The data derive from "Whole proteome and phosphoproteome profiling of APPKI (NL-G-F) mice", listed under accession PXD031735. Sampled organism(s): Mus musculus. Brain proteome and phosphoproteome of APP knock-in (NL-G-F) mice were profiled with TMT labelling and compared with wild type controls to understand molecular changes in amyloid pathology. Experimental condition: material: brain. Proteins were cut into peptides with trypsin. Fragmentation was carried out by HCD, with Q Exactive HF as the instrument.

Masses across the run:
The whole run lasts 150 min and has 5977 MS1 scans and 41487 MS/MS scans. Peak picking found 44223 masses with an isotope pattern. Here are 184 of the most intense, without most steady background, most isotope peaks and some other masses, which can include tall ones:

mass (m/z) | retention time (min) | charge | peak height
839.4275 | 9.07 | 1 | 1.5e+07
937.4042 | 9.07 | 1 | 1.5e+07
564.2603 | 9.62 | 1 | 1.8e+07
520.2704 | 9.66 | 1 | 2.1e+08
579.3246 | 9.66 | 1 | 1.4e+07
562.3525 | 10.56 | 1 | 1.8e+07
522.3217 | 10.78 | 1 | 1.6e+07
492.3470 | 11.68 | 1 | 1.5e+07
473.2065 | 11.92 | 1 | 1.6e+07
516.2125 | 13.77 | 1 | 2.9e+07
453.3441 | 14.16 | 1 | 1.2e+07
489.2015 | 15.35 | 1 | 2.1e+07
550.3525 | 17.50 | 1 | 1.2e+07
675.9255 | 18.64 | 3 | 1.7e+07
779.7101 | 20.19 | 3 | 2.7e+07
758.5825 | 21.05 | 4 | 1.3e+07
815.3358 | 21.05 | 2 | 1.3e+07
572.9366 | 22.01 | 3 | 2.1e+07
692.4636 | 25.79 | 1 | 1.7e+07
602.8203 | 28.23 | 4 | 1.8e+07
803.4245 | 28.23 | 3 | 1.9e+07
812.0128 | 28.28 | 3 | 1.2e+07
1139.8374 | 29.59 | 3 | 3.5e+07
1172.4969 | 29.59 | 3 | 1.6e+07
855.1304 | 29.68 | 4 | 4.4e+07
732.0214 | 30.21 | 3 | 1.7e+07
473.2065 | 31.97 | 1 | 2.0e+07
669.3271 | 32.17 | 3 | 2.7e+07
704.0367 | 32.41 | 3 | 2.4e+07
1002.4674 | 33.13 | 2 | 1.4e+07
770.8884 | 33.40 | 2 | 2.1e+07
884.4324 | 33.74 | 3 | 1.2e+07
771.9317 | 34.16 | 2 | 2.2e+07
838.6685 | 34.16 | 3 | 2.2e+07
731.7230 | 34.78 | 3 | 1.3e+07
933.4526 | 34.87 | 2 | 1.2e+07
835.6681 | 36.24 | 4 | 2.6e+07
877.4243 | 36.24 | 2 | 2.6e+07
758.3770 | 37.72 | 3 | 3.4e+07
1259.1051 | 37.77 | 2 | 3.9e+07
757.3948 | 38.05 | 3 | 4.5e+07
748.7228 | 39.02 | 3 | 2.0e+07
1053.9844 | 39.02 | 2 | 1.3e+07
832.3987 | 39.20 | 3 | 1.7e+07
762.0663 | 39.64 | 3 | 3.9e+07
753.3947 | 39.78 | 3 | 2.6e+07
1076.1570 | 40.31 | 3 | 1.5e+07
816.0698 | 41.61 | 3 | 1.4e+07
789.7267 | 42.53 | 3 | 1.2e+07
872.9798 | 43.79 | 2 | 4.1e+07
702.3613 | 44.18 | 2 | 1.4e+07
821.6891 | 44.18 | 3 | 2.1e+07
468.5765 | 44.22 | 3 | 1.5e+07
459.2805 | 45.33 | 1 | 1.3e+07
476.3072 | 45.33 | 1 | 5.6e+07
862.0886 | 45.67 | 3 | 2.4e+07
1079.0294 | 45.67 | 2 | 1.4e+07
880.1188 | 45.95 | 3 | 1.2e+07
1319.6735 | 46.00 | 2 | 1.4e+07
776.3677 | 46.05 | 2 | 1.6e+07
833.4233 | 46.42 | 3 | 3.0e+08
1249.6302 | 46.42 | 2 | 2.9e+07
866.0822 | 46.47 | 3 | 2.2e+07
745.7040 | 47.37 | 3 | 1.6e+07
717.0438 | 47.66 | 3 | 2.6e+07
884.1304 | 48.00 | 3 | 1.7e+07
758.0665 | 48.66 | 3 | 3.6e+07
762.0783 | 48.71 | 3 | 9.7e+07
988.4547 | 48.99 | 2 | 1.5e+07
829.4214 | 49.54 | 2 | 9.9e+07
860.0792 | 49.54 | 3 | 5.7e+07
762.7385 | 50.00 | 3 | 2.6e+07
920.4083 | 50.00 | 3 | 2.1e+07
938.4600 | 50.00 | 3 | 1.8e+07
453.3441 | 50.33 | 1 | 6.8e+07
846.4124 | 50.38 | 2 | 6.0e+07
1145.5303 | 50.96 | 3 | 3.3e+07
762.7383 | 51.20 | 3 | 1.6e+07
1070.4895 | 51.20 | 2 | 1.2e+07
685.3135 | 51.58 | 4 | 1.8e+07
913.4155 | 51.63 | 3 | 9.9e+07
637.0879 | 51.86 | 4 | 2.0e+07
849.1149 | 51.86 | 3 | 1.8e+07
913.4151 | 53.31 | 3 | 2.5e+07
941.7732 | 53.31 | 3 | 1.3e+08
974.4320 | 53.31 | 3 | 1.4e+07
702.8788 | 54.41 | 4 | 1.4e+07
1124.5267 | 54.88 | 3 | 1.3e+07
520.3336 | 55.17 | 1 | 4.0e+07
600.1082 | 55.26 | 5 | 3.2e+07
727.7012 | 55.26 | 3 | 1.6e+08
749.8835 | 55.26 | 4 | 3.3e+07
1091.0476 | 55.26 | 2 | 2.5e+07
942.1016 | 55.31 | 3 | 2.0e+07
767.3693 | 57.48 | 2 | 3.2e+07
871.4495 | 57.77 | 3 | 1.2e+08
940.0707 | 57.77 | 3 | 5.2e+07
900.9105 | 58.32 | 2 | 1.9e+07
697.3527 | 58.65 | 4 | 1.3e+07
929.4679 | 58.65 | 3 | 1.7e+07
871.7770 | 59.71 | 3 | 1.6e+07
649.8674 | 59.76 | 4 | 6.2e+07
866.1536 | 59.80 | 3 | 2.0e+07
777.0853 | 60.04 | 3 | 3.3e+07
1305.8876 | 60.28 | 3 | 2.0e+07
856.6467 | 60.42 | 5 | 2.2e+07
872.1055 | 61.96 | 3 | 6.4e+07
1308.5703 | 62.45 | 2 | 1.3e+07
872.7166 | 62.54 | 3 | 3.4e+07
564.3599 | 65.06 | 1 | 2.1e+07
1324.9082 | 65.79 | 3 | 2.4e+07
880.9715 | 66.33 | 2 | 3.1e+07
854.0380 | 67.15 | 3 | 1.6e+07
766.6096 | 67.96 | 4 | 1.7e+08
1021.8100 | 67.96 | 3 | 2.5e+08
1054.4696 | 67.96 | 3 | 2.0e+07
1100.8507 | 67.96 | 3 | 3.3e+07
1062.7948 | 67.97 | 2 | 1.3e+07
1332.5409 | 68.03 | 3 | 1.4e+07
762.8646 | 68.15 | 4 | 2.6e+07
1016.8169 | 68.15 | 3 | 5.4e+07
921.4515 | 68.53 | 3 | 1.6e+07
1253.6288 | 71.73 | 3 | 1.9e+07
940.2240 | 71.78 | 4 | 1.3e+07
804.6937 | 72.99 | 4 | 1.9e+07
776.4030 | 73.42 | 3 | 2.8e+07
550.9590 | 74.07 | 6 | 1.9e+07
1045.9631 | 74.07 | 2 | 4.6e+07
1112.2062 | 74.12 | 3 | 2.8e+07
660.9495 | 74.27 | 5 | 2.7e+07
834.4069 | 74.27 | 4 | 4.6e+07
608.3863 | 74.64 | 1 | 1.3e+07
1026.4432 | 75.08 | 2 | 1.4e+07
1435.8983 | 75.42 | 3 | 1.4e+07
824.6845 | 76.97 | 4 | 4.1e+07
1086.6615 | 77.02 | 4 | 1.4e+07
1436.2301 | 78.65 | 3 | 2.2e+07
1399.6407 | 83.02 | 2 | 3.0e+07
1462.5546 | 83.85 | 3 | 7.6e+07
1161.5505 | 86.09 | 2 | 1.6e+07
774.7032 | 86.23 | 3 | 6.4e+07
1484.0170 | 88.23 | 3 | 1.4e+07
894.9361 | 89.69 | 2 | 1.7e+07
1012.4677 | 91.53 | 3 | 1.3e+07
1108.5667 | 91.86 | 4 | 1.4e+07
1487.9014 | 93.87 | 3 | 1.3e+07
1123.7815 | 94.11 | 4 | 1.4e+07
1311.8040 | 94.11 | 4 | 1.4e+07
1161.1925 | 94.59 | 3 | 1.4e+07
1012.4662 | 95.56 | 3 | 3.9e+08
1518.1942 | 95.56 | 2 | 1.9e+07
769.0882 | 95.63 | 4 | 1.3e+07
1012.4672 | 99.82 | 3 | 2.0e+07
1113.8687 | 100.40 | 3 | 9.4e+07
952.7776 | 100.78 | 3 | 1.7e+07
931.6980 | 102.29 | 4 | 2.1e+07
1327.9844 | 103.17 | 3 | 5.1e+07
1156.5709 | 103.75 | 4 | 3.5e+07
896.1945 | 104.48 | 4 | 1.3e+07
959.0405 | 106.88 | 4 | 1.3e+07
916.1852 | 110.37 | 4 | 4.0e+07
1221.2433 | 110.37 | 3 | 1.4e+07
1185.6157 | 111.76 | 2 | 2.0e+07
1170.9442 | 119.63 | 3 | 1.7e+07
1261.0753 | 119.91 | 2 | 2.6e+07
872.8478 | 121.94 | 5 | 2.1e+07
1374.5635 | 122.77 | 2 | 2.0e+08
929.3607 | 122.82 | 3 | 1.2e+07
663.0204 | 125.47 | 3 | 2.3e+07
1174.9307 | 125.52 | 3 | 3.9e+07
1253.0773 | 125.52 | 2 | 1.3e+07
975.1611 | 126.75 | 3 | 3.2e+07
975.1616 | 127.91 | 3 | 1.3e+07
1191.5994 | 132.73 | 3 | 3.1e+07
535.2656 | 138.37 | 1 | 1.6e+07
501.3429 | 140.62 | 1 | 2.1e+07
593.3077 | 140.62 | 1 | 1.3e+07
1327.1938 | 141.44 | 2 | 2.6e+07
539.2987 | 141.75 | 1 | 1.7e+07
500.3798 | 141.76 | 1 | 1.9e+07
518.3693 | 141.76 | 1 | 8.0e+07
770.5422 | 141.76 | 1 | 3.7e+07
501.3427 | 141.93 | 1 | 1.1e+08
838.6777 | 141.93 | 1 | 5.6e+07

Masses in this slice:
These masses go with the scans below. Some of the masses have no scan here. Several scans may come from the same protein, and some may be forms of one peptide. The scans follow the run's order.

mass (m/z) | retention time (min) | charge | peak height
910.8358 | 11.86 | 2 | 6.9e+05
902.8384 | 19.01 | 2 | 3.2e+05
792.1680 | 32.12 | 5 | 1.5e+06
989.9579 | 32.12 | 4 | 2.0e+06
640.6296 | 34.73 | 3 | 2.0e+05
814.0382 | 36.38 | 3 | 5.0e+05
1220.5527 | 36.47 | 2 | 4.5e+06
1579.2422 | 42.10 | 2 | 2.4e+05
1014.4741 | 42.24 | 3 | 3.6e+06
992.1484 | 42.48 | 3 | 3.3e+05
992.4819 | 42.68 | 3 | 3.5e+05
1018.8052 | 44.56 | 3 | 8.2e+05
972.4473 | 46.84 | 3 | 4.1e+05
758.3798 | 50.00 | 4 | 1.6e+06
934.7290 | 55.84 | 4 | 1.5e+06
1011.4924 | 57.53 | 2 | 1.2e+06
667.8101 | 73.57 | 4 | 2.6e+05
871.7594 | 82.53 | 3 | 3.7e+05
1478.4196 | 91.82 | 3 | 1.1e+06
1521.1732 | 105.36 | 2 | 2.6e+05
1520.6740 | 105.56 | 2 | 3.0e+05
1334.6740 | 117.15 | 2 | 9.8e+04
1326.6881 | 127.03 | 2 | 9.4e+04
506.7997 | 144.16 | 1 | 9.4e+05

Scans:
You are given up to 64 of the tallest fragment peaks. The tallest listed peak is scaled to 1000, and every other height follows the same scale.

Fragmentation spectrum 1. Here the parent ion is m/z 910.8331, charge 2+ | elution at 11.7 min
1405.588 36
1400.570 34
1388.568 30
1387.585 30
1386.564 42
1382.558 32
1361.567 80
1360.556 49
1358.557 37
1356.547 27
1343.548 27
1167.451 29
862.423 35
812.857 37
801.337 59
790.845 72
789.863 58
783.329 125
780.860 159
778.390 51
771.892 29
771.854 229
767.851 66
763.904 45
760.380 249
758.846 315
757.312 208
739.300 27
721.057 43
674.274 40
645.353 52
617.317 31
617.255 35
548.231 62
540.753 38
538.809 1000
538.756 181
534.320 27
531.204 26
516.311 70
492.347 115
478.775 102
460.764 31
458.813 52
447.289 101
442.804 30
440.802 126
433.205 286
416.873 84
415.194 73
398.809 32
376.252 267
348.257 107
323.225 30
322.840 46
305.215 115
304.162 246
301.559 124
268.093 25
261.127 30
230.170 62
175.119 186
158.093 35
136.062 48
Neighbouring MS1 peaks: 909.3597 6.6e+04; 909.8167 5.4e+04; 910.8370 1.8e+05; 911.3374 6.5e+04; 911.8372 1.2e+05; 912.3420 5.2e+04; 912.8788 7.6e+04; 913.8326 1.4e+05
Possible identities:
#1 (+304.21)-AAS(+79.97)EDM(+15.99)TS(+79.97)DEER - uncertain
#2 (+304.21)-AASEDM(+15.99)T(+79.97)S(+79.97)DEER - uncertain
#3 (+304.21)-AAS(+79.97)EDM(+15.99)T(+79.97)SDEER - outside chance
From: Protein capicua homolog (Cic, Q924A2)
Fragment matches, taking the likeliest candidate:
433.205	y3
376.252	b1
760.380	b5-H3PO4
304.162	y2
175.119	y1
305.215	tag ion
348.257	a1
447.289	b2
415.194	y3-H2O
516.311	b3-H3PO4
548.231	y4
645.353	b4-H3PO4
158.093	y1-NH3
617.255	y5-H3PO4
531.204	y4-NH3

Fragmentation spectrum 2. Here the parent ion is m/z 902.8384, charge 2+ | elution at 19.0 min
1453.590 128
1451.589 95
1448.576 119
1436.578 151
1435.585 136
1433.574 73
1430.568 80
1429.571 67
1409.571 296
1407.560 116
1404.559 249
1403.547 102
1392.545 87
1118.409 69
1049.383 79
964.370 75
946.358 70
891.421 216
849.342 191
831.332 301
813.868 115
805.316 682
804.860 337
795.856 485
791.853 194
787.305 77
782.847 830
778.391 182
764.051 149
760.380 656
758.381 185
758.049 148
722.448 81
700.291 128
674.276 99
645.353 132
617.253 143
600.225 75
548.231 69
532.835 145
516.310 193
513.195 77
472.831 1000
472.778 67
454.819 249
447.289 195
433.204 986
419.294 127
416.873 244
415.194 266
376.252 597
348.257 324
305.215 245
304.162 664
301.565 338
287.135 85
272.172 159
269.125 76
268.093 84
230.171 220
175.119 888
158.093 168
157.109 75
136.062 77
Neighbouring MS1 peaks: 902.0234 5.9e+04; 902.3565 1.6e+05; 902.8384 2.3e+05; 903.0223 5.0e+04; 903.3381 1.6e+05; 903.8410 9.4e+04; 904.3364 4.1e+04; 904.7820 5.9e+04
Possible identities:
#1 (+304.21)-AAS(+79.97)EDMTS(+79.97)DEER - probable
#2 (+304.21)-AAS(+79.97)EDMT(+79.97)SDEER - outside chance
From: Protein capicua homolog (Cic, Q924A2)
Fragment matches, taking the likeliest candidate:
433.204	y3
175.119	y1
304.162	y2
760.380	b5-H3PO4
376.252	b1
348.257	a1
415.194	y3-H2O
305.215	tag ion
891.421	b6-H3PO4
447.289	b2
516.310	b3-H3PO4
849.342	y7-H3PO4
158.093	y1-NH3
617.253	y5-H3PO4
645.353	b4-H3PO4
419.294	a2
1403.547	b10-H3PO4
287.135	y2-NH3
964.370	y8-H3PO4
157.109	y1-H2O
548.231	y4

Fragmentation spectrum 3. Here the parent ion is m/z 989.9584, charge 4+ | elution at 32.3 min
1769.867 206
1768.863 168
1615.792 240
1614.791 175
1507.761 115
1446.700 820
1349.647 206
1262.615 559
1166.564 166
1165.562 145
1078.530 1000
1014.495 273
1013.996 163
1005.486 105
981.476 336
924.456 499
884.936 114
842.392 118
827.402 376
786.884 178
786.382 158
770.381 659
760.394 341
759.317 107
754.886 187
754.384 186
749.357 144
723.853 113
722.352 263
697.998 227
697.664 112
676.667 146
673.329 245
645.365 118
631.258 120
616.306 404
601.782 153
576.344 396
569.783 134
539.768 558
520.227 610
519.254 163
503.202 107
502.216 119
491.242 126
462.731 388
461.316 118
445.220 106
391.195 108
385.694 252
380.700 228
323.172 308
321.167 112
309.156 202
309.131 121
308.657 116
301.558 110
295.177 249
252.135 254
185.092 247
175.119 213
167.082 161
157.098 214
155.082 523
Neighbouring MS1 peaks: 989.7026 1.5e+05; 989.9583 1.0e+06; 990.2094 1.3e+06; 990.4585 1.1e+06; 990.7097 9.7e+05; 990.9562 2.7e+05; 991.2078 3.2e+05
Possible identities:
#1 (+304.21)-RDS(+79.97)DM(+15.99)ASHIQQPGGHGNPGPAPSPSPGPGPGPGASER - secure
From: Asc-type amino acid transporter 1 (Slc7a10, P63115)
Fragment matches:
1078.530	y12
1446.700	y16
770.381	y8
520.227	int(PGGHGN)
1262.615	y14
539.768	y12 2+
155.082	int(PG)
924.456	y10
616.306	y6
576.344	b2
462.731	y10 2+
827.402	y9
760.394	b4-H3PO4
981.476	y11
323.172	int(PGPA)
722.352	b10-H3PO4 2+
252.135	int(PGP)
385.694	y8 2+
185.092	int(PS)
673.329	y7
1615.792	y18 isotope
380.700	b4-H3PO4 2+
157.098	int(PS-CO)
175.119	y1
1349.647	y15
1769.867	y20 isotope
309.156	int(PGPG)
786.884	b11-H3PO4 2+ isotope
1614.791	y18
1768.863	y20
1166.564	y13 isotope
519.254	y5
167.082	int(PS-H2O)
786.382	b11-H3PO4 2+
601.782	b8-H3PO4 2+
1165.562	y13
491.242	y11 2+
309.131	int(HGN)
461.316	b1
645.365	b3-H3PO4
308.657	y6 2+
884.936	y20 2+
723.853	y16 2+
391.195	y3
503.202	b5 2+

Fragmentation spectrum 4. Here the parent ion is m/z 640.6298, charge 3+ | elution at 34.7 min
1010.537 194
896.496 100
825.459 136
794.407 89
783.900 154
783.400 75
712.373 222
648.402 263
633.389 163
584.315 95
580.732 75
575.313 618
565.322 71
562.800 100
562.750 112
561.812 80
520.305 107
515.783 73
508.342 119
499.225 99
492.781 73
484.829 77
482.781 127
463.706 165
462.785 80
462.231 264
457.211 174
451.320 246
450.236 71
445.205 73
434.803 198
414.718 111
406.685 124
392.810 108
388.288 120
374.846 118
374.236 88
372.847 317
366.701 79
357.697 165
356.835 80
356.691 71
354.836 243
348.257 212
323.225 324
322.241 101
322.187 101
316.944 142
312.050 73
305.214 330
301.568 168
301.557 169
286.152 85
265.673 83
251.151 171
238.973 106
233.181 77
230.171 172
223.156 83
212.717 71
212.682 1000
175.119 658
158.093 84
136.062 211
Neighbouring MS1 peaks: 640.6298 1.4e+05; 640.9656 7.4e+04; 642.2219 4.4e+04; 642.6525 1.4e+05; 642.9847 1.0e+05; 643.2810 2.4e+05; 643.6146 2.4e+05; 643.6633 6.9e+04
Possible identities:
#1 (+304.21)-S(+79.97)RS(+79.97)DNALHLASER - secure
From: Prickle-like protein 2 (Prickle2, Q80Y24)
Fragment matches:
175.119	y1
575.313	y5
305.214	tag ion
462.231	y4
712.373	y6
1010.537	y9
463.706	b5-H3PO4 2+
825.459	y7
406.685	b4-H3PO4 2+
322.187	int(ALH)
896.496	y8
499.225	b6-H3PO4 2+
286.152	y2-H2O
158.093	y1-NH3
265.673	b2-H3PO4 2+
445.205	y4-NH3
356.691	y6 2+

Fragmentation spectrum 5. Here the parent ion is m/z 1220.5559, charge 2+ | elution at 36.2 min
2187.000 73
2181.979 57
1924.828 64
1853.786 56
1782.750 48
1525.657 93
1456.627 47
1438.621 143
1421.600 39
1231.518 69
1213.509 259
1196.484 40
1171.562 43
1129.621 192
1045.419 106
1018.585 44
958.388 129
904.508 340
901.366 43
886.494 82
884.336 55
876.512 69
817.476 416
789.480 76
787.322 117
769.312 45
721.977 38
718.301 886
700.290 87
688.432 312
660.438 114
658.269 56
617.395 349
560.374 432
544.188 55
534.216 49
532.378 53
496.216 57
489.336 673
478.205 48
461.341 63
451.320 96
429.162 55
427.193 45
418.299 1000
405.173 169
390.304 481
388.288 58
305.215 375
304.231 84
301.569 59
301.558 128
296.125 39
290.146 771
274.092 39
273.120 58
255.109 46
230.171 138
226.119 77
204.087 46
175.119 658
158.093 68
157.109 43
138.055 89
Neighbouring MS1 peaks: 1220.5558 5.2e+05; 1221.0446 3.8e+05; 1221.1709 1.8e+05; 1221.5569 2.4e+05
Possible identities:
#1 (+304.21)-LAAGAESPQPASGNS(+79.97)PSEDDR - secure
From: Protein kinase C epsilon type (Prkce, P16054)
Fragment matches:
418.299	b1
718.301	y6
290.146	y2
489.336	b2
175.119	y1
390.304	a1
560.374	b3
817.476	b6
305.215	tag ion
617.395	b4
904.508	b7
688.432	b5
1213.509	y12-H3PO4
1129.621	b9
405.173	y3
1438.621	y14-H3PO4
958.388	y9-H3PO4
787.322	y7-H3PO4
660.438	a5
1045.419	y10-H3PO4
1525.657	y15-H3PO4
700.290	y6-H2O
886.494	b7-H2O
226.119	int(PQ)
789.480	a6
876.512	a7
158.093	y1-NH3
1924.828	y20-H3PO4
461.341	a2
273.120	y2-NH3
1853.786	y19-H3PO4
429.162	int(PSED)
544.188	int(PSEDD)
532.378	a3
534.216	y4
1782.750	y18-H3PO4
427.193	int(PASGN)
901.366	y8-H3PO4
1171.562	precursor-H3PO4 2+
157.109	y1-H2O

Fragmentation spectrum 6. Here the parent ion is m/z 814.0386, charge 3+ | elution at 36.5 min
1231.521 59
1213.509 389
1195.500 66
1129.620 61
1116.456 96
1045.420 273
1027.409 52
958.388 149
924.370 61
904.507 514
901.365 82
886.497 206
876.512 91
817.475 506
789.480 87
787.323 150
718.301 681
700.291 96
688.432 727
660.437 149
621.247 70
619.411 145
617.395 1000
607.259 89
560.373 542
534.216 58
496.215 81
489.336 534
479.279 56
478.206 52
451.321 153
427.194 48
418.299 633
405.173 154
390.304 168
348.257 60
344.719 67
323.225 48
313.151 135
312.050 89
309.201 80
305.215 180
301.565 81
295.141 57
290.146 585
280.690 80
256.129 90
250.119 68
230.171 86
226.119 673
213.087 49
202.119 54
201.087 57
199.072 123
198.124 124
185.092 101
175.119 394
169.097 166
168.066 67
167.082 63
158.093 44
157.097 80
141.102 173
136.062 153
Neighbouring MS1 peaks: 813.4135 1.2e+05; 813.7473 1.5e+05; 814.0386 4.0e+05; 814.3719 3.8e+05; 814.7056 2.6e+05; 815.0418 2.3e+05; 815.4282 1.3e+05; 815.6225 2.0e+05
The same neutral mass as scan 5, in a different charge state and at about the same time. The peaks in common include scan 5's b6, b7, b9, y1, y2, y3, y4 and y6.
Possible identities:
#1 (+304.21)-LAAGAESPQPASGNS(+79.97)PSEDDR - secure
From: Protein kinase C epsilon type (Prkce, P16054)
Fragment matches:
617.395	b4
688.432	b5
718.301	y6
226.119	int(PQ)
418.299	b1
290.146	y2
560.373	b3
489.336	b2
904.507	b7
817.475	b6
175.119	y1
1213.509	y12-H3PO4
1045.420	y10-H3PO4
886.497	b7-H2O
305.215	tag ion
141.102	int(PA-CO)
390.304	a1
169.097	int(PA)
405.173	y3
787.323	y7-H3PO4
660.437	a5
958.388	y9-H3PO4
313.151	int(SPQ)
198.124	int(PQ-CO)
185.092	int(SP)
1116.456	y11-H3PO4
700.291	y6-H2O
876.512	a7
256.129	int(PAS)
607.259	y12-H3PO4 2+
789.480	a6
901.365	y8-H3PO4
157.097	int(SP-CO)
621.247	y5
167.082	int(SP-H2O)
1129.620	b9
534.216	y4
201.087	int(AE)
295.141	int(SPQ-H2O)
427.194	int(PASGN)
158.093	y1-NH3

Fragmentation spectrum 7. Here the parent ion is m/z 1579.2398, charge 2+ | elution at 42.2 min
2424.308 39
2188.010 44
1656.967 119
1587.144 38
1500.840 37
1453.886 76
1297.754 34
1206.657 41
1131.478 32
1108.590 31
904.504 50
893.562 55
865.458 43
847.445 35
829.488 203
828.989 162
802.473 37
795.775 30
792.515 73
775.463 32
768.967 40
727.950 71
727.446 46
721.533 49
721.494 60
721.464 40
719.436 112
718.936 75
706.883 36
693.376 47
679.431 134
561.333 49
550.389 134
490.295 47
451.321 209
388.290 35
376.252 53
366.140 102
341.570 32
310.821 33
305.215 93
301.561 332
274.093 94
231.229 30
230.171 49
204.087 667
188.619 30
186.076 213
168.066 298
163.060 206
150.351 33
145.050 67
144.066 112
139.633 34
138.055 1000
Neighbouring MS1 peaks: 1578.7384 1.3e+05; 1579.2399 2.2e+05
Possible identities:
#1 (+304.21)-AN(+1702.58)ATIEVK(+304.21) isolated at M+1 - probable
From: Neuroplastin (Nptn, P97300)
Fragment matches:
138.055	ox HexNAc fragment
204.087	ox HexNAc
168.066	ox HexNAc-2H2O
186.076	ox HexNAc-H2O
451.321	y1
829.488	Y1 2+ isotope
828.989	Y1 2+
550.389	y2
679.431	y3
1656.967	Y1
144.066	ox HexNAc fragment
366.140	ox HexHexNAc
305.215	tag ion
1453.886	Y0
792.515	y4
727.950	Y0 2+ isotope
893.562	y5
376.252	b1
904.504	b6
561.333	b3
490.295	b2
727.446	Y0 2+
775.463	b5

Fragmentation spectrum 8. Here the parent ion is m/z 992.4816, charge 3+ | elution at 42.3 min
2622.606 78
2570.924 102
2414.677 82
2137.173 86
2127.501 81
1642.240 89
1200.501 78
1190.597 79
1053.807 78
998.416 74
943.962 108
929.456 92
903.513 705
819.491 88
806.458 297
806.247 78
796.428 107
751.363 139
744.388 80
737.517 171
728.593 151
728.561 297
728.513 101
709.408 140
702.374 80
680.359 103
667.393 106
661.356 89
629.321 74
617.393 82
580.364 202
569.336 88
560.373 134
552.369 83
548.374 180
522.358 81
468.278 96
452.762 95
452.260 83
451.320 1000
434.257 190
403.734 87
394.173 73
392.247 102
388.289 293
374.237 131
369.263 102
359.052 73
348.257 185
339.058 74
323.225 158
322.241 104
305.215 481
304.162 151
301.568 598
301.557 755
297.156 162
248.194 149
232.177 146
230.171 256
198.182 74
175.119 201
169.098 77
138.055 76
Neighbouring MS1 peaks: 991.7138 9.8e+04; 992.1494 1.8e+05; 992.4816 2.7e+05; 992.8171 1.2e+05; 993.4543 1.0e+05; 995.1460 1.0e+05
Possible identities:
#1 (+304.21)-K(+304.21)SSQDS(+79.97)DT(+79.97)PAQASPPEEK(+304.21) isolated at M+1 - outside chance
#2 (+304.21)-K(+304.21)S(+79.97)SQDSDT(+79.97)PAQASPPEEK(+304.21) isolated at M+1 - outside chance
#3 (+304.21)-K(+304.21)S(+79.97)SQDS(+79.97)DTPAQASPPEEK(+304.21) isolated at M+1 - outside chance
#4 (+304.21)-K(+304.21)S(+79.97)S(+79.97)QDSDTPAQASPPEEK(+304.21) isolated at M+1 - outside chance
From: Rho GTPase-activating protein 27 (Arhgap27, A2AB59), if the peptide is right
Fragment matches, taking the likeliest candidate:
451.320	y1
903.513	y5
305.215	tag ion
806.458	y4
580.364	y2
737.517	b1
297.156	int(PAQ)
709.408	y3
943.962	b12-H3PO4 2+
369.263	b1 2+
452.762	y5 2+ isotope
403.734	y4 2+
452.260	y5 2+

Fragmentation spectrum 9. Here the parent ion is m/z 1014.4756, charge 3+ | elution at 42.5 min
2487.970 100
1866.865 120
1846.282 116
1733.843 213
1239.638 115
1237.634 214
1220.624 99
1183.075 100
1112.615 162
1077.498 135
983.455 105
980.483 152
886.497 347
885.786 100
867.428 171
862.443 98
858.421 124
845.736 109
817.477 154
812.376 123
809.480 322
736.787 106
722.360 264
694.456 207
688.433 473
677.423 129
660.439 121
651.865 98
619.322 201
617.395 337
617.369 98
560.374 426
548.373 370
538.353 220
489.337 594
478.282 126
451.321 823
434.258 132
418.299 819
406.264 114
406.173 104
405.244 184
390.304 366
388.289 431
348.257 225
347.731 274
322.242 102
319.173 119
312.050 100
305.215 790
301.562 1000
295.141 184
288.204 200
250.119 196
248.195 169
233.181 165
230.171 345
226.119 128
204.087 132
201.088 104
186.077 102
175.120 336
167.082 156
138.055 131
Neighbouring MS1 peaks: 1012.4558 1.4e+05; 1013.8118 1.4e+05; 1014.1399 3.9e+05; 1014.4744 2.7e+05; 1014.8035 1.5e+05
Possible identities:
#1 (+304.21)-LAAGAES(+79.97)PQPASGNS(+79.97)PSEDDRSK(+304.21) isolated at M+2 - favoured
#2 (+304.21)-LAAGAES(+79.97)PQPAS(+79.97)GNSPSEDDRSK(+304.21) isolated at M+2 - outside chance
From: Protein kinase C epsilon type (Prkce, P16054)
Fragment matches, taking the likeliest candidate:
451.321	y1
418.299	b1
305.215	tag ion
489.337	b2
688.433	b5
560.374	b3
390.304	a1
886.497	b7-H3PO4
617.395	b4
809.480	y4
347.731	y3 2+
538.353	y2
1237.634	y8
694.456	y3
619.322	y8 2+
405.244	y4 2+
817.477	b6
677.423	y3-NH3
226.119	int(PQ)
660.439	a5
201.088	int(AE)

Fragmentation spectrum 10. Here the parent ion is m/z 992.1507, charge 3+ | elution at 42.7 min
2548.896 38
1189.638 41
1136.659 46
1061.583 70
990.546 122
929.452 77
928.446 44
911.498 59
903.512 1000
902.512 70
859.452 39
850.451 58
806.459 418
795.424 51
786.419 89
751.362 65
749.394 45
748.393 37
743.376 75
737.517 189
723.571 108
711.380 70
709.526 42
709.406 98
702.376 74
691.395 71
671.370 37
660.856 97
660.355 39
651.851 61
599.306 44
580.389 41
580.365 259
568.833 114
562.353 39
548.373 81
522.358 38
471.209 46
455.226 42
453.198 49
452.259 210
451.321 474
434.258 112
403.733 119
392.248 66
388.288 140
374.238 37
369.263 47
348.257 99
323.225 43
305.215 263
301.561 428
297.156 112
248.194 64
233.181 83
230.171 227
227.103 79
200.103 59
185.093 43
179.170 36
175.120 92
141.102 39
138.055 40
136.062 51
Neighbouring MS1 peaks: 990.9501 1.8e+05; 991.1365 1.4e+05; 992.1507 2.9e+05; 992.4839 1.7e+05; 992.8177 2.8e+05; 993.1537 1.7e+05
Possible identities:
#1 (+304.21)-K(+304.21)SS(+79.97)QDSDT(+79.97)PAQASPPEEK(+304.21) - uncertain
#2 (+304.21)-K(+304.21)S(+79.97)SQDSDT(+79.97)PAQASPPEEK(+304.21) - outside chance
#3 (+304.21)-K(+304.21)SS(+79.97)QDS(+79.97)DTPAQASPPEEK(+304.21) - outside chance
#4 (+304.21)-K(+304.21)S(+79.97)SQDS(+79.97)DTPAQASPPEEK(+304.21) - outside chance
From: Rho GTPase-activating protein 27 (Arhgap27, A2AB59)
Fragment matches, taking the likeliest candidate:
903.512	y5
451.321	y1
806.459	y4
305.215	tag ion
580.365	y2
452.259	y5 2+
737.517	b1
990.546	y6
403.733	y4 2+
568.833	b5-H3PO4 2+
297.156	int(PAQ)
709.406	y3
227.103	int(PE)
691.395	y3-H2O
1061.583	y7
200.103	int(AQ)
453.198	int(PPEE)
369.263	b1 2+
1136.659	b5-H3PO4
185.093	int(SP)
455.226	int(PAQAS)
709.526	a1
1189.638	y8
562.353	y2-H2O

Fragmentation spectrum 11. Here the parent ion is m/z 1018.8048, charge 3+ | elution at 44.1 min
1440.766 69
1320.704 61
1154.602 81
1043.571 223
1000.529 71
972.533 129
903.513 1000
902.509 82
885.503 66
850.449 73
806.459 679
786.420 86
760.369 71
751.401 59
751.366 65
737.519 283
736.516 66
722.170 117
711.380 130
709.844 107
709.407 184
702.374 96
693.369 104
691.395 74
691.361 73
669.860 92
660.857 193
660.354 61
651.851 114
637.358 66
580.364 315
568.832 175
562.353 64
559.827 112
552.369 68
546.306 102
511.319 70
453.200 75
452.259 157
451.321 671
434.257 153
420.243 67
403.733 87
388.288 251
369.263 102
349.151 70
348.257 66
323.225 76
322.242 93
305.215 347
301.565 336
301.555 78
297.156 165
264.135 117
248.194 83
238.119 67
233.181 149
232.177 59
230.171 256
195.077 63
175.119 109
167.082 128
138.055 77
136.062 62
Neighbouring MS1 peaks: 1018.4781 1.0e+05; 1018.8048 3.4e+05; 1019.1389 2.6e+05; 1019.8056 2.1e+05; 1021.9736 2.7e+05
Possible identities:
#1 (+304.21)-K(+304.21)SS(+79.97)QDS(+79.97)DTPAQAS(+79.97)PPEEK(+304.21) - outside chance
#2 (+304.21)-K(+304.21)SS(+79.97)QDSDT(+79.97)PAQAS(+79.97)PPEEK(+304.21) - outside chance
#3 (+304.21)-K(+304.21)S(+79.97)SQDS(+79.97)DTPAQAS(+79.97)PPEEK(+304.21) - outside chance
#4 (+304.21)-K(+304.21)S(+79.97)SQDSDT(+79.97)PAQAS(+79.97)PPEEK(+304.21) - outside chance
From: Rho GTPase-activating protein 27 (Arhgap27, A2AB59)
Fragment matches, taking the likeliest candidate:
903.513	y5
806.459	y4
451.321	y1
305.215	tag ion
580.364	y2
737.519	b1
1043.571	y7-H3PO4
709.407	y3
568.832	b5-H3PO4 2+
297.156	int(PAQ)
452.259	y5 2+
972.533	y6-H3PO4
709.844	b7-H3PO4 2+
369.263	b1 2+
403.733	y4 2+
453.200	int(PPEE)
691.395	y3-H2O
760.369	b8-H3PO4 2+
511.319	b4-H3PO4 2+
1440.766	y11-H3PO4
885.503	y5-H2O
562.353	y2-H2O

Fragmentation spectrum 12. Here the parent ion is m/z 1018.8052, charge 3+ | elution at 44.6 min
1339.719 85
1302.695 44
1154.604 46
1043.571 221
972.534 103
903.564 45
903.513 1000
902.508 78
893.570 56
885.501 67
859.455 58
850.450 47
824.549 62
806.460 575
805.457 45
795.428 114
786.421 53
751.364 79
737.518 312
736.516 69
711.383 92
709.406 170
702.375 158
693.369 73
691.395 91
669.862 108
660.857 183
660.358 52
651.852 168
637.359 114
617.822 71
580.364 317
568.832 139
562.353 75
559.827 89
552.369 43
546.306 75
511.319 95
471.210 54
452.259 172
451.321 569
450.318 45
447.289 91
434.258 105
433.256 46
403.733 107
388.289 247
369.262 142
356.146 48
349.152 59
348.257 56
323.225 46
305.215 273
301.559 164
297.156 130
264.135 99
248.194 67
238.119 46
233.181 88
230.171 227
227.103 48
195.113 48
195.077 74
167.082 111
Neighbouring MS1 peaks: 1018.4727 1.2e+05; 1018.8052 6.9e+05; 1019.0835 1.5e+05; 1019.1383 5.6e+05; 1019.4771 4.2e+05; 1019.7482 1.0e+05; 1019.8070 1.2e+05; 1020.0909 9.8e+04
Possible identities:
#1 (+304.21)-K(+304.21)SS(+79.97)QDSDT(+79.97)PAQAS(+79.97)PPEEK(+304.21) - probable
From: Rho GTPase-activating protein 27 (Arhgap27, A2AB59)
Fragment matches:
903.513	y5
806.460	y4
451.321	y1
580.364	y2
737.518	b1
305.215	tag ion
1043.571	y7-H3PO4
452.259	y5 2+
709.406	y3
369.262	b1 2+
568.832	b5-H3PO4 2+
297.156	int(PAQ)
669.862	b7-H3PO4 2+
403.733	y4 2+
972.534	y6-H3PO4
511.319	b4-H3PO4 2+
691.395	y3-H2O
447.289	b3-H3PO4 2+
1339.719	y10-H3PO4
562.353	y2-H2O
617.822	b5 2+
885.501	y5-H2O
824.549	b2
893.570	b3-H3PO4
356.146	int(PEE)
227.103	int(PE)
195.113	int(PP)

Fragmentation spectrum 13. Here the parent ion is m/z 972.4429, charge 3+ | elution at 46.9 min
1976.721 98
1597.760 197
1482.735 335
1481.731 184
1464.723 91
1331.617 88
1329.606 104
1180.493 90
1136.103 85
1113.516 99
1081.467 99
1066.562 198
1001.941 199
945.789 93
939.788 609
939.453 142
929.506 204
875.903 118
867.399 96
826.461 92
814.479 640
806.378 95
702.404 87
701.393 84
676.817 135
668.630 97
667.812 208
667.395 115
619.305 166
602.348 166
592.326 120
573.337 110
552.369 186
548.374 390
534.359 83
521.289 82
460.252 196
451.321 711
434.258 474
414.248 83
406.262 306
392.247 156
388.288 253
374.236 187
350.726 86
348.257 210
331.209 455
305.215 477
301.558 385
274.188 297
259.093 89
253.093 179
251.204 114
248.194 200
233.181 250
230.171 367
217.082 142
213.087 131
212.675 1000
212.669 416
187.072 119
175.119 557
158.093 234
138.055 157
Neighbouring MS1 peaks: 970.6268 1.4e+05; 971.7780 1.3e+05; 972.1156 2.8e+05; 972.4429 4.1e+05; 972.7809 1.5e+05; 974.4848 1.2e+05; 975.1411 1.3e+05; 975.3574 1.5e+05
Possible identities:
#1 (+304.21)-TGES(+79.97)ARSEDDAASGEHDIQIEGVR isolated at M+2 - favoured
#2 (+304.21)-TGESARS(+79.97)EDDAASGEHDIQIEGVR isolated at M+2 - outside chance
From: Synaptic vesicle 2-related protein (Svop, Q8BFT9)
Fragment matches, taking the likeliest candidate:
814.479	y7
175.119	y1
305.215	tag ion
331.209	y3
1482.735	y14 isotope
406.262	b1
274.188	y2
158.093	y1-NH3
667.812	b10-H3PO4 2+
929.506	y8
1066.562	y9
460.252	y4
1481.731	y14
592.326	b3
573.337	y5
701.393	y6

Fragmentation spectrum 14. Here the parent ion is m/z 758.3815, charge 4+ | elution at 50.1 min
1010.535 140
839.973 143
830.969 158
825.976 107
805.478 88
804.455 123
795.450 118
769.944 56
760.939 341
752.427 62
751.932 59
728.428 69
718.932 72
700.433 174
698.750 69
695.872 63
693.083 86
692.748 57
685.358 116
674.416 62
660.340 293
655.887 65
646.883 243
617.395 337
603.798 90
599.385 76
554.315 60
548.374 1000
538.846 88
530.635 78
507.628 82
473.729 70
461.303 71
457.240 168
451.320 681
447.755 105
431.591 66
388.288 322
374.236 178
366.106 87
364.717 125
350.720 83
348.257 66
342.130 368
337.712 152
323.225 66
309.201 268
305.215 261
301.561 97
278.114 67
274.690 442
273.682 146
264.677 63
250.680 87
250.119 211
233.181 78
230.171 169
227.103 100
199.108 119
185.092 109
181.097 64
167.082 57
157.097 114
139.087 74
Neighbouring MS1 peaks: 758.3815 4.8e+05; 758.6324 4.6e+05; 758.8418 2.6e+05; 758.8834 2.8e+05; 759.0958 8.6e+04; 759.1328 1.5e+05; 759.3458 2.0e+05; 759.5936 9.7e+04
Possible identities:
#1 (+304.21)-RK(+304.21)NS(+79.97)TDLDSAPEDPTS(+79.97)PK(+304.21) - probable
#2 (+304.21)-RK(+304.21)NST(+79.97)DLDSAPEDPTS(+79.97)PK(+304.21) - outside chance
From: Protein capicua homolog (Cic, Q924A2)
Fragment matches, taking the likeliest candidate:
548.374	y2
451.320	y1
274.690	y2 2+
342.130	int(PED)
760.939	b8-H3PO4 2+
617.395	y3-H3PO4
309.201	y3-H3PO4 2+
305.215	tag ion
646.883	b6-H3PO4 2+
457.240	y5 2+
839.973	b10-H3PO4 2+
1010.535	b13-H3PO4 2+
804.455	b9-H3PO4 2+
199.108	int(PT)
227.103	int(PE)
538.846	b4-H3PO4 2+
366.106	int(PTS(+79.97))
181.097	int(PT-H2O)
695.872	b6 2+

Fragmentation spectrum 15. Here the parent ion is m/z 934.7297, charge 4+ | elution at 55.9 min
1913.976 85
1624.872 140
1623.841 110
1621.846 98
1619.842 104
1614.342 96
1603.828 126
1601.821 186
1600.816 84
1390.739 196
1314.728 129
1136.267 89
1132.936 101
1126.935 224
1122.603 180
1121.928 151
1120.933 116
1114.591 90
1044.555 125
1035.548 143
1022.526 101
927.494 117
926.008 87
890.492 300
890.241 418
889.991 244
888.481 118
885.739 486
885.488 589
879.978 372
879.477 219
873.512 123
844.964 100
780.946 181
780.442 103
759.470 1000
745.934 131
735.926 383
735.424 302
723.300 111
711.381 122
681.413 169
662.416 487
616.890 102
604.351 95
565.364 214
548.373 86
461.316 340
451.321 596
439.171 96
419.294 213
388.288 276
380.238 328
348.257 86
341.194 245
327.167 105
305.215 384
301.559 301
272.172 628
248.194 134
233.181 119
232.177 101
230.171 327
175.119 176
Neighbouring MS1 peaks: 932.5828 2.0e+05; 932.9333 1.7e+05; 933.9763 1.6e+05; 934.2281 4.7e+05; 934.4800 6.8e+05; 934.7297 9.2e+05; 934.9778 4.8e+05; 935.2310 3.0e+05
Possible identities:
#1 (+304.21)-RPNK(+304.21)QEES(+79.97)ES(+79.97)PVDRPLTENPPNK(+304.21) isolated at M+2 - favoured
#2 (+304.21)-RPNK(+304.21)QEES(+79.97)ESPVDRPLT(+79.97)ENPPNK(+304.21) isolated at M+2 - outside chance
From: SRSF protein kinase 1 (Srpk1, O70551)
Fragment matches, taking the likeliest candidate:
759.470	y4
451.321	y1
662.416	y3
305.215	tag ion
735.926	y10 2+ isotope
461.316	b1
380.238	y4 2+
735.424	y10 2+
565.364	y2
780.946	b8-H3PO4 2+ isotope
681.413	b6 2+
745.934	b7 2+
873.512	y5
780.442	b8-H3PO4 2+
616.890	b5 2+
844.964	b9-H3PO4 2+

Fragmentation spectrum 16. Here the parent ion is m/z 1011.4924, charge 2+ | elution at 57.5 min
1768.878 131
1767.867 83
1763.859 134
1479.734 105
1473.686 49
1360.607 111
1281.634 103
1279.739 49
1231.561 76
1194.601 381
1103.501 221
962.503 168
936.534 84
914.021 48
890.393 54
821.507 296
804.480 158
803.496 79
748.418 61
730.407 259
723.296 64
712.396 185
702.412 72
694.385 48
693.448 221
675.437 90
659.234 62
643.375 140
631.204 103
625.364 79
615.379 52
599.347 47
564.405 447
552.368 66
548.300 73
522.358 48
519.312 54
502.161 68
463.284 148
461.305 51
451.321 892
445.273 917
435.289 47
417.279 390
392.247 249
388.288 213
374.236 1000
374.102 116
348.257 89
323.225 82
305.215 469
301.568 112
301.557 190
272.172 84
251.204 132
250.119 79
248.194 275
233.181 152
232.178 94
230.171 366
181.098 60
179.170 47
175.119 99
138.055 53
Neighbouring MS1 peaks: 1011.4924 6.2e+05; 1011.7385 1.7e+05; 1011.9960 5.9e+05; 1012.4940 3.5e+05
Possible identities:
#1 (+304.21)-SAPTS(+79.97)PC(+57.02)DQ(+0.98)ELK(+304.21) - probable
From: Protein kinase C epsilon type (Prkce, P16054)
Fragment matches:
445.273	b2-H2O
451.321	y1
305.215	tag ion
564.405	y2
1194.601	y7
730.407	b5-H3PO4
392.247	b1
693.448	y3
962.503	precursor-H3PO4 2+
804.480	y4-H2O
463.284	b2
643.375	b4-H2O
1360.607	b10-H3PO4
631.204	int(PC(+57.02)DQ(+0.98)E)
675.437	y3-H2O
1231.561	b9-H3PO4
502.161	int(PC(+57.02)DQ(+0.98))
1473.686	b11-H3PO4
435.289	a2

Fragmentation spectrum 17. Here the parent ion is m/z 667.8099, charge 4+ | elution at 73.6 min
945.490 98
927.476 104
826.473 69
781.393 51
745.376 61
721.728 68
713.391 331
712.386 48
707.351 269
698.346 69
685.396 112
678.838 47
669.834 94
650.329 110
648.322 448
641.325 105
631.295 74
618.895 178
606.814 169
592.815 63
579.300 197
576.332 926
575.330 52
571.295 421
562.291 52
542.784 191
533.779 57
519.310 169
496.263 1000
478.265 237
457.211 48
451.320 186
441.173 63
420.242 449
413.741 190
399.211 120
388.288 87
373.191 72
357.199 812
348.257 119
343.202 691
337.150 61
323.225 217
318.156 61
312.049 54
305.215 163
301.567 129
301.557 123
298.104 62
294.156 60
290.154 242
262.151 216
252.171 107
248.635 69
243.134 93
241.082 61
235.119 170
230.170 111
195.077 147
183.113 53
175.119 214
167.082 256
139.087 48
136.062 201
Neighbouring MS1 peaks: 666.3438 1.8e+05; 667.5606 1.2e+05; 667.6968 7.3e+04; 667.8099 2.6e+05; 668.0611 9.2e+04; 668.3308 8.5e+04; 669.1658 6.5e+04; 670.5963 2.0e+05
Possible identities:
#1 (+304.21)-DVGHLEEGASGGLLSPS(+79.97)T(+79.97)PHSR isolated at M+1 - uncertain
#2 (+304.21)-DVGHLEEGASGGLLS(+79.97)PST(+79.97)PHSR isolated at M+1 - outside chance
From: 182 kDa tankyrase-1-binding protein (Tnks1bp1, P58871)
Fragment matches, taking the likeliest candidate:
496.263	y4
576.332	b3
357.199	b4 2+
420.242	b1
571.295	b8 2+
713.391	b4
707.351	b12 2+
290.154	y5-H3PO4 2+
478.265	b6 2+
262.151	y2
175.119	y1
579.300	y5-H3PO4
542.784	b7 2+
413.741	b5 2+
235.119	int(PH)
519.310	b2
606.814	b9 2+
305.215	tag ion
399.211	y3
685.396	a4
650.329	b10 2+
641.325	b10-H2O 2+
669.834	b11-H2O 2+
243.134	int(LE)
698.346	b12-H2O 2+
826.473	b5
248.635	y4 2+
294.156	int(VGH)
533.779	b7-H2O 2+
562.291	b8-H2O 2+
678.838	b11 2+

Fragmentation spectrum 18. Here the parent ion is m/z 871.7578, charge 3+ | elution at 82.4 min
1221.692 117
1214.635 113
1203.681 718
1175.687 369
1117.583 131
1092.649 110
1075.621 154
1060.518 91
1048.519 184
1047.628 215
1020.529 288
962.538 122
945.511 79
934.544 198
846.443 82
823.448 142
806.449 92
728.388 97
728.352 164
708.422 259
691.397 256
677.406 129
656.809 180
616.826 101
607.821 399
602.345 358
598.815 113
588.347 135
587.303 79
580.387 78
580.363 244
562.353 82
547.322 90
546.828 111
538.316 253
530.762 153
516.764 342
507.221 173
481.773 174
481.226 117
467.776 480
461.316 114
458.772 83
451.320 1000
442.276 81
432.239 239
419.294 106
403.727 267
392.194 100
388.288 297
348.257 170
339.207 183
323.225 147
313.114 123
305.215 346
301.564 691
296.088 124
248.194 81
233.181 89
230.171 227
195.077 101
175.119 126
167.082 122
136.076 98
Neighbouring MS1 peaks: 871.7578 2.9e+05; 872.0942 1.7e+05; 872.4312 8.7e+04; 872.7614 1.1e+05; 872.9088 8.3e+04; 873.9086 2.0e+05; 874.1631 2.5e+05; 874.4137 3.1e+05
Possible identities:
#1 (+304.21)-RFS(+79.97)EGVLQPPS(+79.97)QDQEK(+304.21) - secure
From: 182 kDa tankyrase-1-binding protein (Tnks1bp1, P58871)
Fragment matches:
451.320	y1
1203.681	b8-H3PO4
607.821	y8-H3PO4 2+
602.345	b8-H3PO4 2+
305.215	tag ion
1020.529	y6-H3PO4
403.727	b4-H3PO4 2+
708.422	y3
691.397	y3-NH3
538.316	b7-H3PO4 2+
580.363	y2
432.239	b5-H3PO4 2+
339.207	b3-H3PO4 2+
656.809	y8 2+
481.773	b6-H3PO4 2+
1075.621	b7-H3PO4
530.762	b6 2+
823.448	y4
1117.583	y7-H3PO4
677.406	b3-H3PO4
962.538	b6-H3PO4
481.226	b5 2+
461.316	b1
1214.635	y8-H3PO4
728.388	y10-H3PO4 2+
806.449	b4-H3PO4
1060.518	b6
562.353	y2-H2O
587.303	b7 2+
580.387	a2

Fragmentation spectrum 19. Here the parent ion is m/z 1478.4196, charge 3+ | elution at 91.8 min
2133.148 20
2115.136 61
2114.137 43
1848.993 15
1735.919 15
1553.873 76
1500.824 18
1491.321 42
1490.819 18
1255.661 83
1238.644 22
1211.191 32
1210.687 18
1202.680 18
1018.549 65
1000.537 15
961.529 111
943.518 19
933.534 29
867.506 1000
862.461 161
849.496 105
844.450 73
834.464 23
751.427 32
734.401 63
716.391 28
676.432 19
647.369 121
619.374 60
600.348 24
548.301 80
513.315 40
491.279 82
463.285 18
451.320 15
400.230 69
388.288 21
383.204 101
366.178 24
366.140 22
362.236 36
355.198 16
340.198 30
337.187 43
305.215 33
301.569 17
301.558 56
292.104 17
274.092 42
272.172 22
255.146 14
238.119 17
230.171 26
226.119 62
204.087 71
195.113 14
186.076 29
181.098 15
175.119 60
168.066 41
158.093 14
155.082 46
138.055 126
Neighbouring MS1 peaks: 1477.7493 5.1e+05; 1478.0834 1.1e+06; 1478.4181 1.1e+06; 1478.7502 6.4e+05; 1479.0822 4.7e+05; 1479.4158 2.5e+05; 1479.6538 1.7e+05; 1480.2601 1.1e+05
Possible identities:
#1 (+304.21)-GEGVSQVGPGT(+79.97)PPAPES(+79.97)PRK(+304.21)PISGVQGNDPGISLPQR isolated at M+2 - probable
#2 (+304.21)-GEGVSQVGPGT(+79.97)PPAPESPRK(+304.21)PIS(+79.97)GVQGNDPGISLPQR isolated at M+2 - outside chance
From: 182 kDa tankyrase-1-binding protein (Tnks1bp1, P58871)
Fragment matches, taking the likeliest candidate:
867.506	y8
862.461	b6
647.369	b4
961.529	b7
849.496	y8-H2O
383.204	y3-NH3
1255.661	b11-H3PO4
491.279	b2
548.301	b3
844.450	b6-H2O
400.230	y3
1018.549	b8
734.401	b5
226.119	int(PQ)
175.119	y1
619.374	a4
155.082	int(GP)
1491.321	y26-H3PO4 2+ isotope
513.315	y4
362.236	b1
305.215	tag ion
1211.191	y20 2+ isotope
933.534	a7
716.391	b5-H2O
600.348	y5
834.464	a6
943.518	b7-H2O
463.285	a2
1210.687	y20 2+
1490.819	y26-H3PO4 2+
355.198	int(PISG)
1000.537	b8-H2O
158.093	y1-NH3
195.113	int(PP)

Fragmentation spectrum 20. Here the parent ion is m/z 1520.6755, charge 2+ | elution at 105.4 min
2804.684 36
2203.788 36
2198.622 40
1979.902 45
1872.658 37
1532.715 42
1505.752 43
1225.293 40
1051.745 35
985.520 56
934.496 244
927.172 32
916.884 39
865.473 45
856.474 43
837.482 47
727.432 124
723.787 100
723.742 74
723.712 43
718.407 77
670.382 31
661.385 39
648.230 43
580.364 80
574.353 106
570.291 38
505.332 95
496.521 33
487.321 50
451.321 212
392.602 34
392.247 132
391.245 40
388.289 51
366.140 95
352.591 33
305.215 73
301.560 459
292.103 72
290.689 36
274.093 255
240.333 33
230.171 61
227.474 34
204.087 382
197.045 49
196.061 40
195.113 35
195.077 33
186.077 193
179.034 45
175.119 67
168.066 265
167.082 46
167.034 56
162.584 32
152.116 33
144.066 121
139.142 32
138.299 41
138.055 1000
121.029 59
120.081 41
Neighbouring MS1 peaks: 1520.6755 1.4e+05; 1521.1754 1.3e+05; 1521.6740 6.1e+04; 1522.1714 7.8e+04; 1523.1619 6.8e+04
Possible identities:
#1 (+304.21)-SLS(+79.97)SGFS(+79.97)PEEAQQQDEEFEK(+304.21) - favoured
#2 (+304.21)-SLSS(+79.97)GFS(+79.97)PEEAQQQDEEFEK(+304.21) - outside chance
From: 182 kDa tankyrase-1-binding protein (Tnks1bp1, P58871)
Fragment matches, taking the likeliest candidate:
451.321	y1
392.247	b1
727.432	y3
574.353	b3-H3PO4
505.332	b2
580.364	y2
718.407	b5-H3PO4
305.215	tag ion
985.520	y5
487.321	b2-H2O
865.473	b6-H3PO4
856.474	y4
120.081	F immonium
661.385	b4-H3PO4

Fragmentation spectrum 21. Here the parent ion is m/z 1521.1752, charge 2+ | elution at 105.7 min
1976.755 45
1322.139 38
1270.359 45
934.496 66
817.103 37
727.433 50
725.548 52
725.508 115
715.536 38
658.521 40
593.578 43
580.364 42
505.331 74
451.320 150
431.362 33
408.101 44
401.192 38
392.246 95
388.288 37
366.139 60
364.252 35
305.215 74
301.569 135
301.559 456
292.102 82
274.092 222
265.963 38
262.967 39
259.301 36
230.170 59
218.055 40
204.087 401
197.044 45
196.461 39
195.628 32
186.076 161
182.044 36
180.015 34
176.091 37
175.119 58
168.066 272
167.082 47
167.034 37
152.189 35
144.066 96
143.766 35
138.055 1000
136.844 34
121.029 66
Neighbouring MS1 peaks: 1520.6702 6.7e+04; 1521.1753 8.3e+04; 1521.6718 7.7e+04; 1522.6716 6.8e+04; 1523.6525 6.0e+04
Possible identities:
#1 (+304.21)-SLS(+79.97)SGFS(+79.97)PEEAQQQDEEFEK(+304.21) isolated at M+1 - uncertain
#2 (+304.21)-SLSS(+79.97)GFS(+79.97)PEEAQQQDEEFEK(+304.21) isolated at M+1 - outside chance
#3 (+304.21)-SLS(+79.97)S(+79.97)GFSPEEAQQQDEEFEK(+304.21) isolated at M+1 - outside chance
From: 182 kDa tankyrase-1-binding protein (Tnks1bp1, P58871), if the peptide is right
Fragment matches, taking the likeliest candidate:
451.320	y1
392.246	b1
305.215	tag ion
505.331	b2
727.433	y3
580.364	y2
364.252	a1

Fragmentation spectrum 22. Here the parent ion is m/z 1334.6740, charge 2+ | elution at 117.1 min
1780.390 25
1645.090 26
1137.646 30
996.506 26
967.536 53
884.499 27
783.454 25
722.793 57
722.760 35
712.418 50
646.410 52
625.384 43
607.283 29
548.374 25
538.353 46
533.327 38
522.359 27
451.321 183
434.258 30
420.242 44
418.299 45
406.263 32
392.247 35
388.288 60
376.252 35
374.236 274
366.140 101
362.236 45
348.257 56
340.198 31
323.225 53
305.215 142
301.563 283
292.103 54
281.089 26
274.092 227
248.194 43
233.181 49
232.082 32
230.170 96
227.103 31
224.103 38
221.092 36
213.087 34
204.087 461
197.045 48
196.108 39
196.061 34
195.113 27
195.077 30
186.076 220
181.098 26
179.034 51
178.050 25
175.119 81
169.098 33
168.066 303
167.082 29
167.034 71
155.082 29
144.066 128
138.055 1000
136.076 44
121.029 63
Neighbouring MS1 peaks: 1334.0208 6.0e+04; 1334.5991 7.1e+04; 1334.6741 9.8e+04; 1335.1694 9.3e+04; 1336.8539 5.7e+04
Possible identities:
#1 (+304.21)-S(+79.97)PPSGSQSLLEGIM(+15.99)TASSSK(+304.21) - uncertain
#2 (+304.21)-SPPSGSQS(+79.97)LLEGIM(+15.99)TASSSK(+304.21) - outside chance
#3 (+304.21)-SPPSGS(+79.97)QSLLEGIM(+15.99)TASSSK(+304.21) - outside chance
#4 (+304.21)-SPPS(+79.97)GSQSLLEGIM(+15.99)TASSSK(+304.21) - outside chance
From: 182 kDa tankyrase-1-binding protein (Tnks1bp1, P58871)
Fragment matches, taking the likeliest candidate:
451.321	y1
305.215	tag ion
967.536	y7-CH4SO
712.418	y4
538.353	y2
625.384	y3
1137.646	y9-CH4SO
884.499	y6
783.454	y5

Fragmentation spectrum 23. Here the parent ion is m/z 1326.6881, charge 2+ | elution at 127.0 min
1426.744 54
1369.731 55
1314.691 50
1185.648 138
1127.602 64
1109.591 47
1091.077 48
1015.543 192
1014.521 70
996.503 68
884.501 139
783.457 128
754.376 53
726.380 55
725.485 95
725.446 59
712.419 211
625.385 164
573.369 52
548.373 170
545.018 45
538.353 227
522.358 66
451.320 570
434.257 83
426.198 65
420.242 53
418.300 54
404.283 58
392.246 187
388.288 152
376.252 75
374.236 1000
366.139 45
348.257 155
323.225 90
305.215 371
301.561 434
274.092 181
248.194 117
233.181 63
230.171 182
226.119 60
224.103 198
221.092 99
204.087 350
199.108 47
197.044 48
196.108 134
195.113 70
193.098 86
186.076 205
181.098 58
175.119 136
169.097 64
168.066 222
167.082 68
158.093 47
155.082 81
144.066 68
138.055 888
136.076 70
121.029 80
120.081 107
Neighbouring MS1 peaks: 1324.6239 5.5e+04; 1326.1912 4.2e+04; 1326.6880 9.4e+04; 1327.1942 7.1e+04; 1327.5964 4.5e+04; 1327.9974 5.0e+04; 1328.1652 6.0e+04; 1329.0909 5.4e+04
Possible identities:
#1 (+304.21)-S(+79.97)PPSGSQSLLEGIMTASSSK(+304.21) - uncertain
#2 (+304.21)-SPPS(+79.97)GSQSLLEGIMTASSSK(+304.21) - outside chance
#3 (+304.21)-SPPSGS(+79.97)QSLLEGIMTASSSK(+304.21) - outside chance
#4 (+304.21)-SPPSGSQS(+79.97)LLEGIMTASSSK(+304.21) - outside chance
From: 182 kDa tankyrase-1-binding protein (Tnks1bp1, P58871)
Fragment matches, taking the likeliest candidate:
451.320	y1
305.215	tag ion
538.353	y2
712.419	y4
1015.543	y7
625.385	y3
884.501	y6
1185.648	y9
783.457	y5
1014.521	b8-H3PO4
426.198	int(PPSGS)
1127.602	b9-H3PO4
1369.731	b11-H3PO4
1426.744	b12-H3PO4
1314.691	y10
1091.077	y19 2+

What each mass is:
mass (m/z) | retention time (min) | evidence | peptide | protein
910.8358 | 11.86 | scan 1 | (+304.21)-AAS(+79.97)EDM(+15.99)TS(+79.97)DEER (site uncertain) | Cic
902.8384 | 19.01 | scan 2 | (+304.21)-AAS(+79.97)EDMTS(+79.97)DEER (site uncertain) | Cic
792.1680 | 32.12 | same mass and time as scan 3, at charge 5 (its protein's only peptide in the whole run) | (+304.21)-RDS(+79.97)DM(+15.99)ASHIQQPGGHGNPGPAPSPSPGPGPGPGASER | Slc7a10 (rests on one peptide)
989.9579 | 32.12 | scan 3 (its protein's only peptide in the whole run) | (+304.21)-RDS(+79.97)DM(+15.99)ASHIQQPGGHGNPGPAPSPSPGPGPGPGASER | Slc7a10 (rests on one peptide)
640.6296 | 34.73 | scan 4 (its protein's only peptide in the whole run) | (+304.21)-S(+79.97)RS(+79.97)DNALHLASER | Prickle2 (rests on one peptide)
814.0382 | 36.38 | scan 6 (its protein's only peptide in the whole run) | (+304.21)-LAAGAESPQPASGNS(+79.97)PSEDDR | Prkce (rests on one peptide)
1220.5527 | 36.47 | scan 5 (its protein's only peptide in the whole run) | (+304.21)-LAAGAESPQPASGNS(+79.97)PSEDDR | Prkce (rests on one peptide)
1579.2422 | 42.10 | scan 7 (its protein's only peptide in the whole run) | (+304.21)-AN(+1702.58)ATIEVK(+304.21) isolated at M+1 | Nptn (rests on one peptide)
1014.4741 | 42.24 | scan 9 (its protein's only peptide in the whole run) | (+304.21)-LAAGAES(+79.97)PQPASGNS(+79.97)PSEDDRSK(+304.21) isolated at M+2 (site uncertain) | Prkce (rests on one peptide)
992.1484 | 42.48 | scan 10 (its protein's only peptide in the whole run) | (+304.21)-K(+304.21)SS(+79.97)QDSDT(+79.97)PAQASPPEEK(+304.21) (site uncertain) | Arhgap27 (rests on one peptide)
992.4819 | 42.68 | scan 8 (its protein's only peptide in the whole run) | (+304.21)-K(+304.21)SSQDS(+79.97)DT(+79.97)PAQASPPEEK(+304.21) isolated at M+1 (only a guess) | Arhgap27, if the peptide is right (rests on one peptide)
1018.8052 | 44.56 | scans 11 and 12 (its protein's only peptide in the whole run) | (+304.21)-K(+304.21)SS(+79.97)QDSDT(+79.97)PAQAS(+79.97)PPEEK(+304.21) | Arhgap27 (rests on one peptide)
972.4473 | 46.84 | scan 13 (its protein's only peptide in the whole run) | (+304.21)-TGES(+79.97)ARSEDDAASGEHDIQIEGVR isolated at M+2 (site uncertain) | Svop (rests on one peptide)
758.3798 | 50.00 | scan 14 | (+304.21)-RK(+304.21)NS(+79.97)TDLDSAPEDPTS(+79.97)PK(+304.21) (site uncertain) | Cic
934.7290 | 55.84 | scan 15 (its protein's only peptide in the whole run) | (+304.21)-RPNK(+304.21)QEES(+79.97)ES(+79.97)PVDRPLTENPPNK(+304.21) isolated at M+2 (site uncertain) | Srpk1 (rests on one peptide)
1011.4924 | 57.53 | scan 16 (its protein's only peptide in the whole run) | (+304.21)-SAPTS(+79.97)PC(+57.02)DQ(+0.98)ELK(+304.21) | Prkce (rests on one peptide)
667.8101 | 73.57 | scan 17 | (+304.21)-DVGHLEEGASGGLLSPS(+79.97)T(+79.97)PHSR isolated at M+1 (site uncertain) | Tnks1bp1
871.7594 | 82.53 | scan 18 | (+304.21)-RFS(+79.97)EGVLQPPS(+79.97)QDQEK(+304.21) | Tnks1bp1
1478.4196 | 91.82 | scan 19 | (+304.21)-GEGVSQVGPGT(+79.97)PPAPES(+79.97)PRK(+304.21)PISGVQGNDPGISLPQR isolated at M+2 (site uncertain) | Tnks1bp1
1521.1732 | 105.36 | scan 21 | (+304.21)-SLS(+79.97)SGFS(+79.97)PEEAQQQDEEFEK(+304.21) isolated at M+1 (only a guess) | Tnks1bp1, if the peptide is right
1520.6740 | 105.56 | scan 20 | (+304.21)-SLS(+79.97)SGFS(+79.97)PEEAQQQDEEFEK(+304.21) (site uncertain) | Tnks1bp1
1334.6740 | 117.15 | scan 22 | (+304.21)-S(+79.97)PPSGSQSLLEGIM(+15.99)TASSSK(+304.21) (site uncertain) | Tnks1bp1
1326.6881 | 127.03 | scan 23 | (+304.21)-S(+79.97)PPSGSQSLLEGIMTASSSK(+304.21) (site uncertain) | Tnks1bp1
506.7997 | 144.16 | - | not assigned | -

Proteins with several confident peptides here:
- Scans 1, 2 and 14: 2 peptides of Protein capicua homolog (Cic, Q924A2). These scans cover residues 1336-1347 and 2296-2313 of its 2510 residues.
- Scans 5, 6, 9 and 16: 3 peptides of Protein kinase C epsilon type (Prkce, P16054). These scans cover residues 323-357 of its 737 residues.
- Scans 17, 18, 19, 20, 22 and 23: 5 peptides of 182 kDa tankyrase-1-binding protein (Tnks1bp1, P58871). These scans cover residues 427-442, 523-559, 974-993, 1008-1029 and 1437-1456 of its 1720 residues. Scan 21 may belong here too.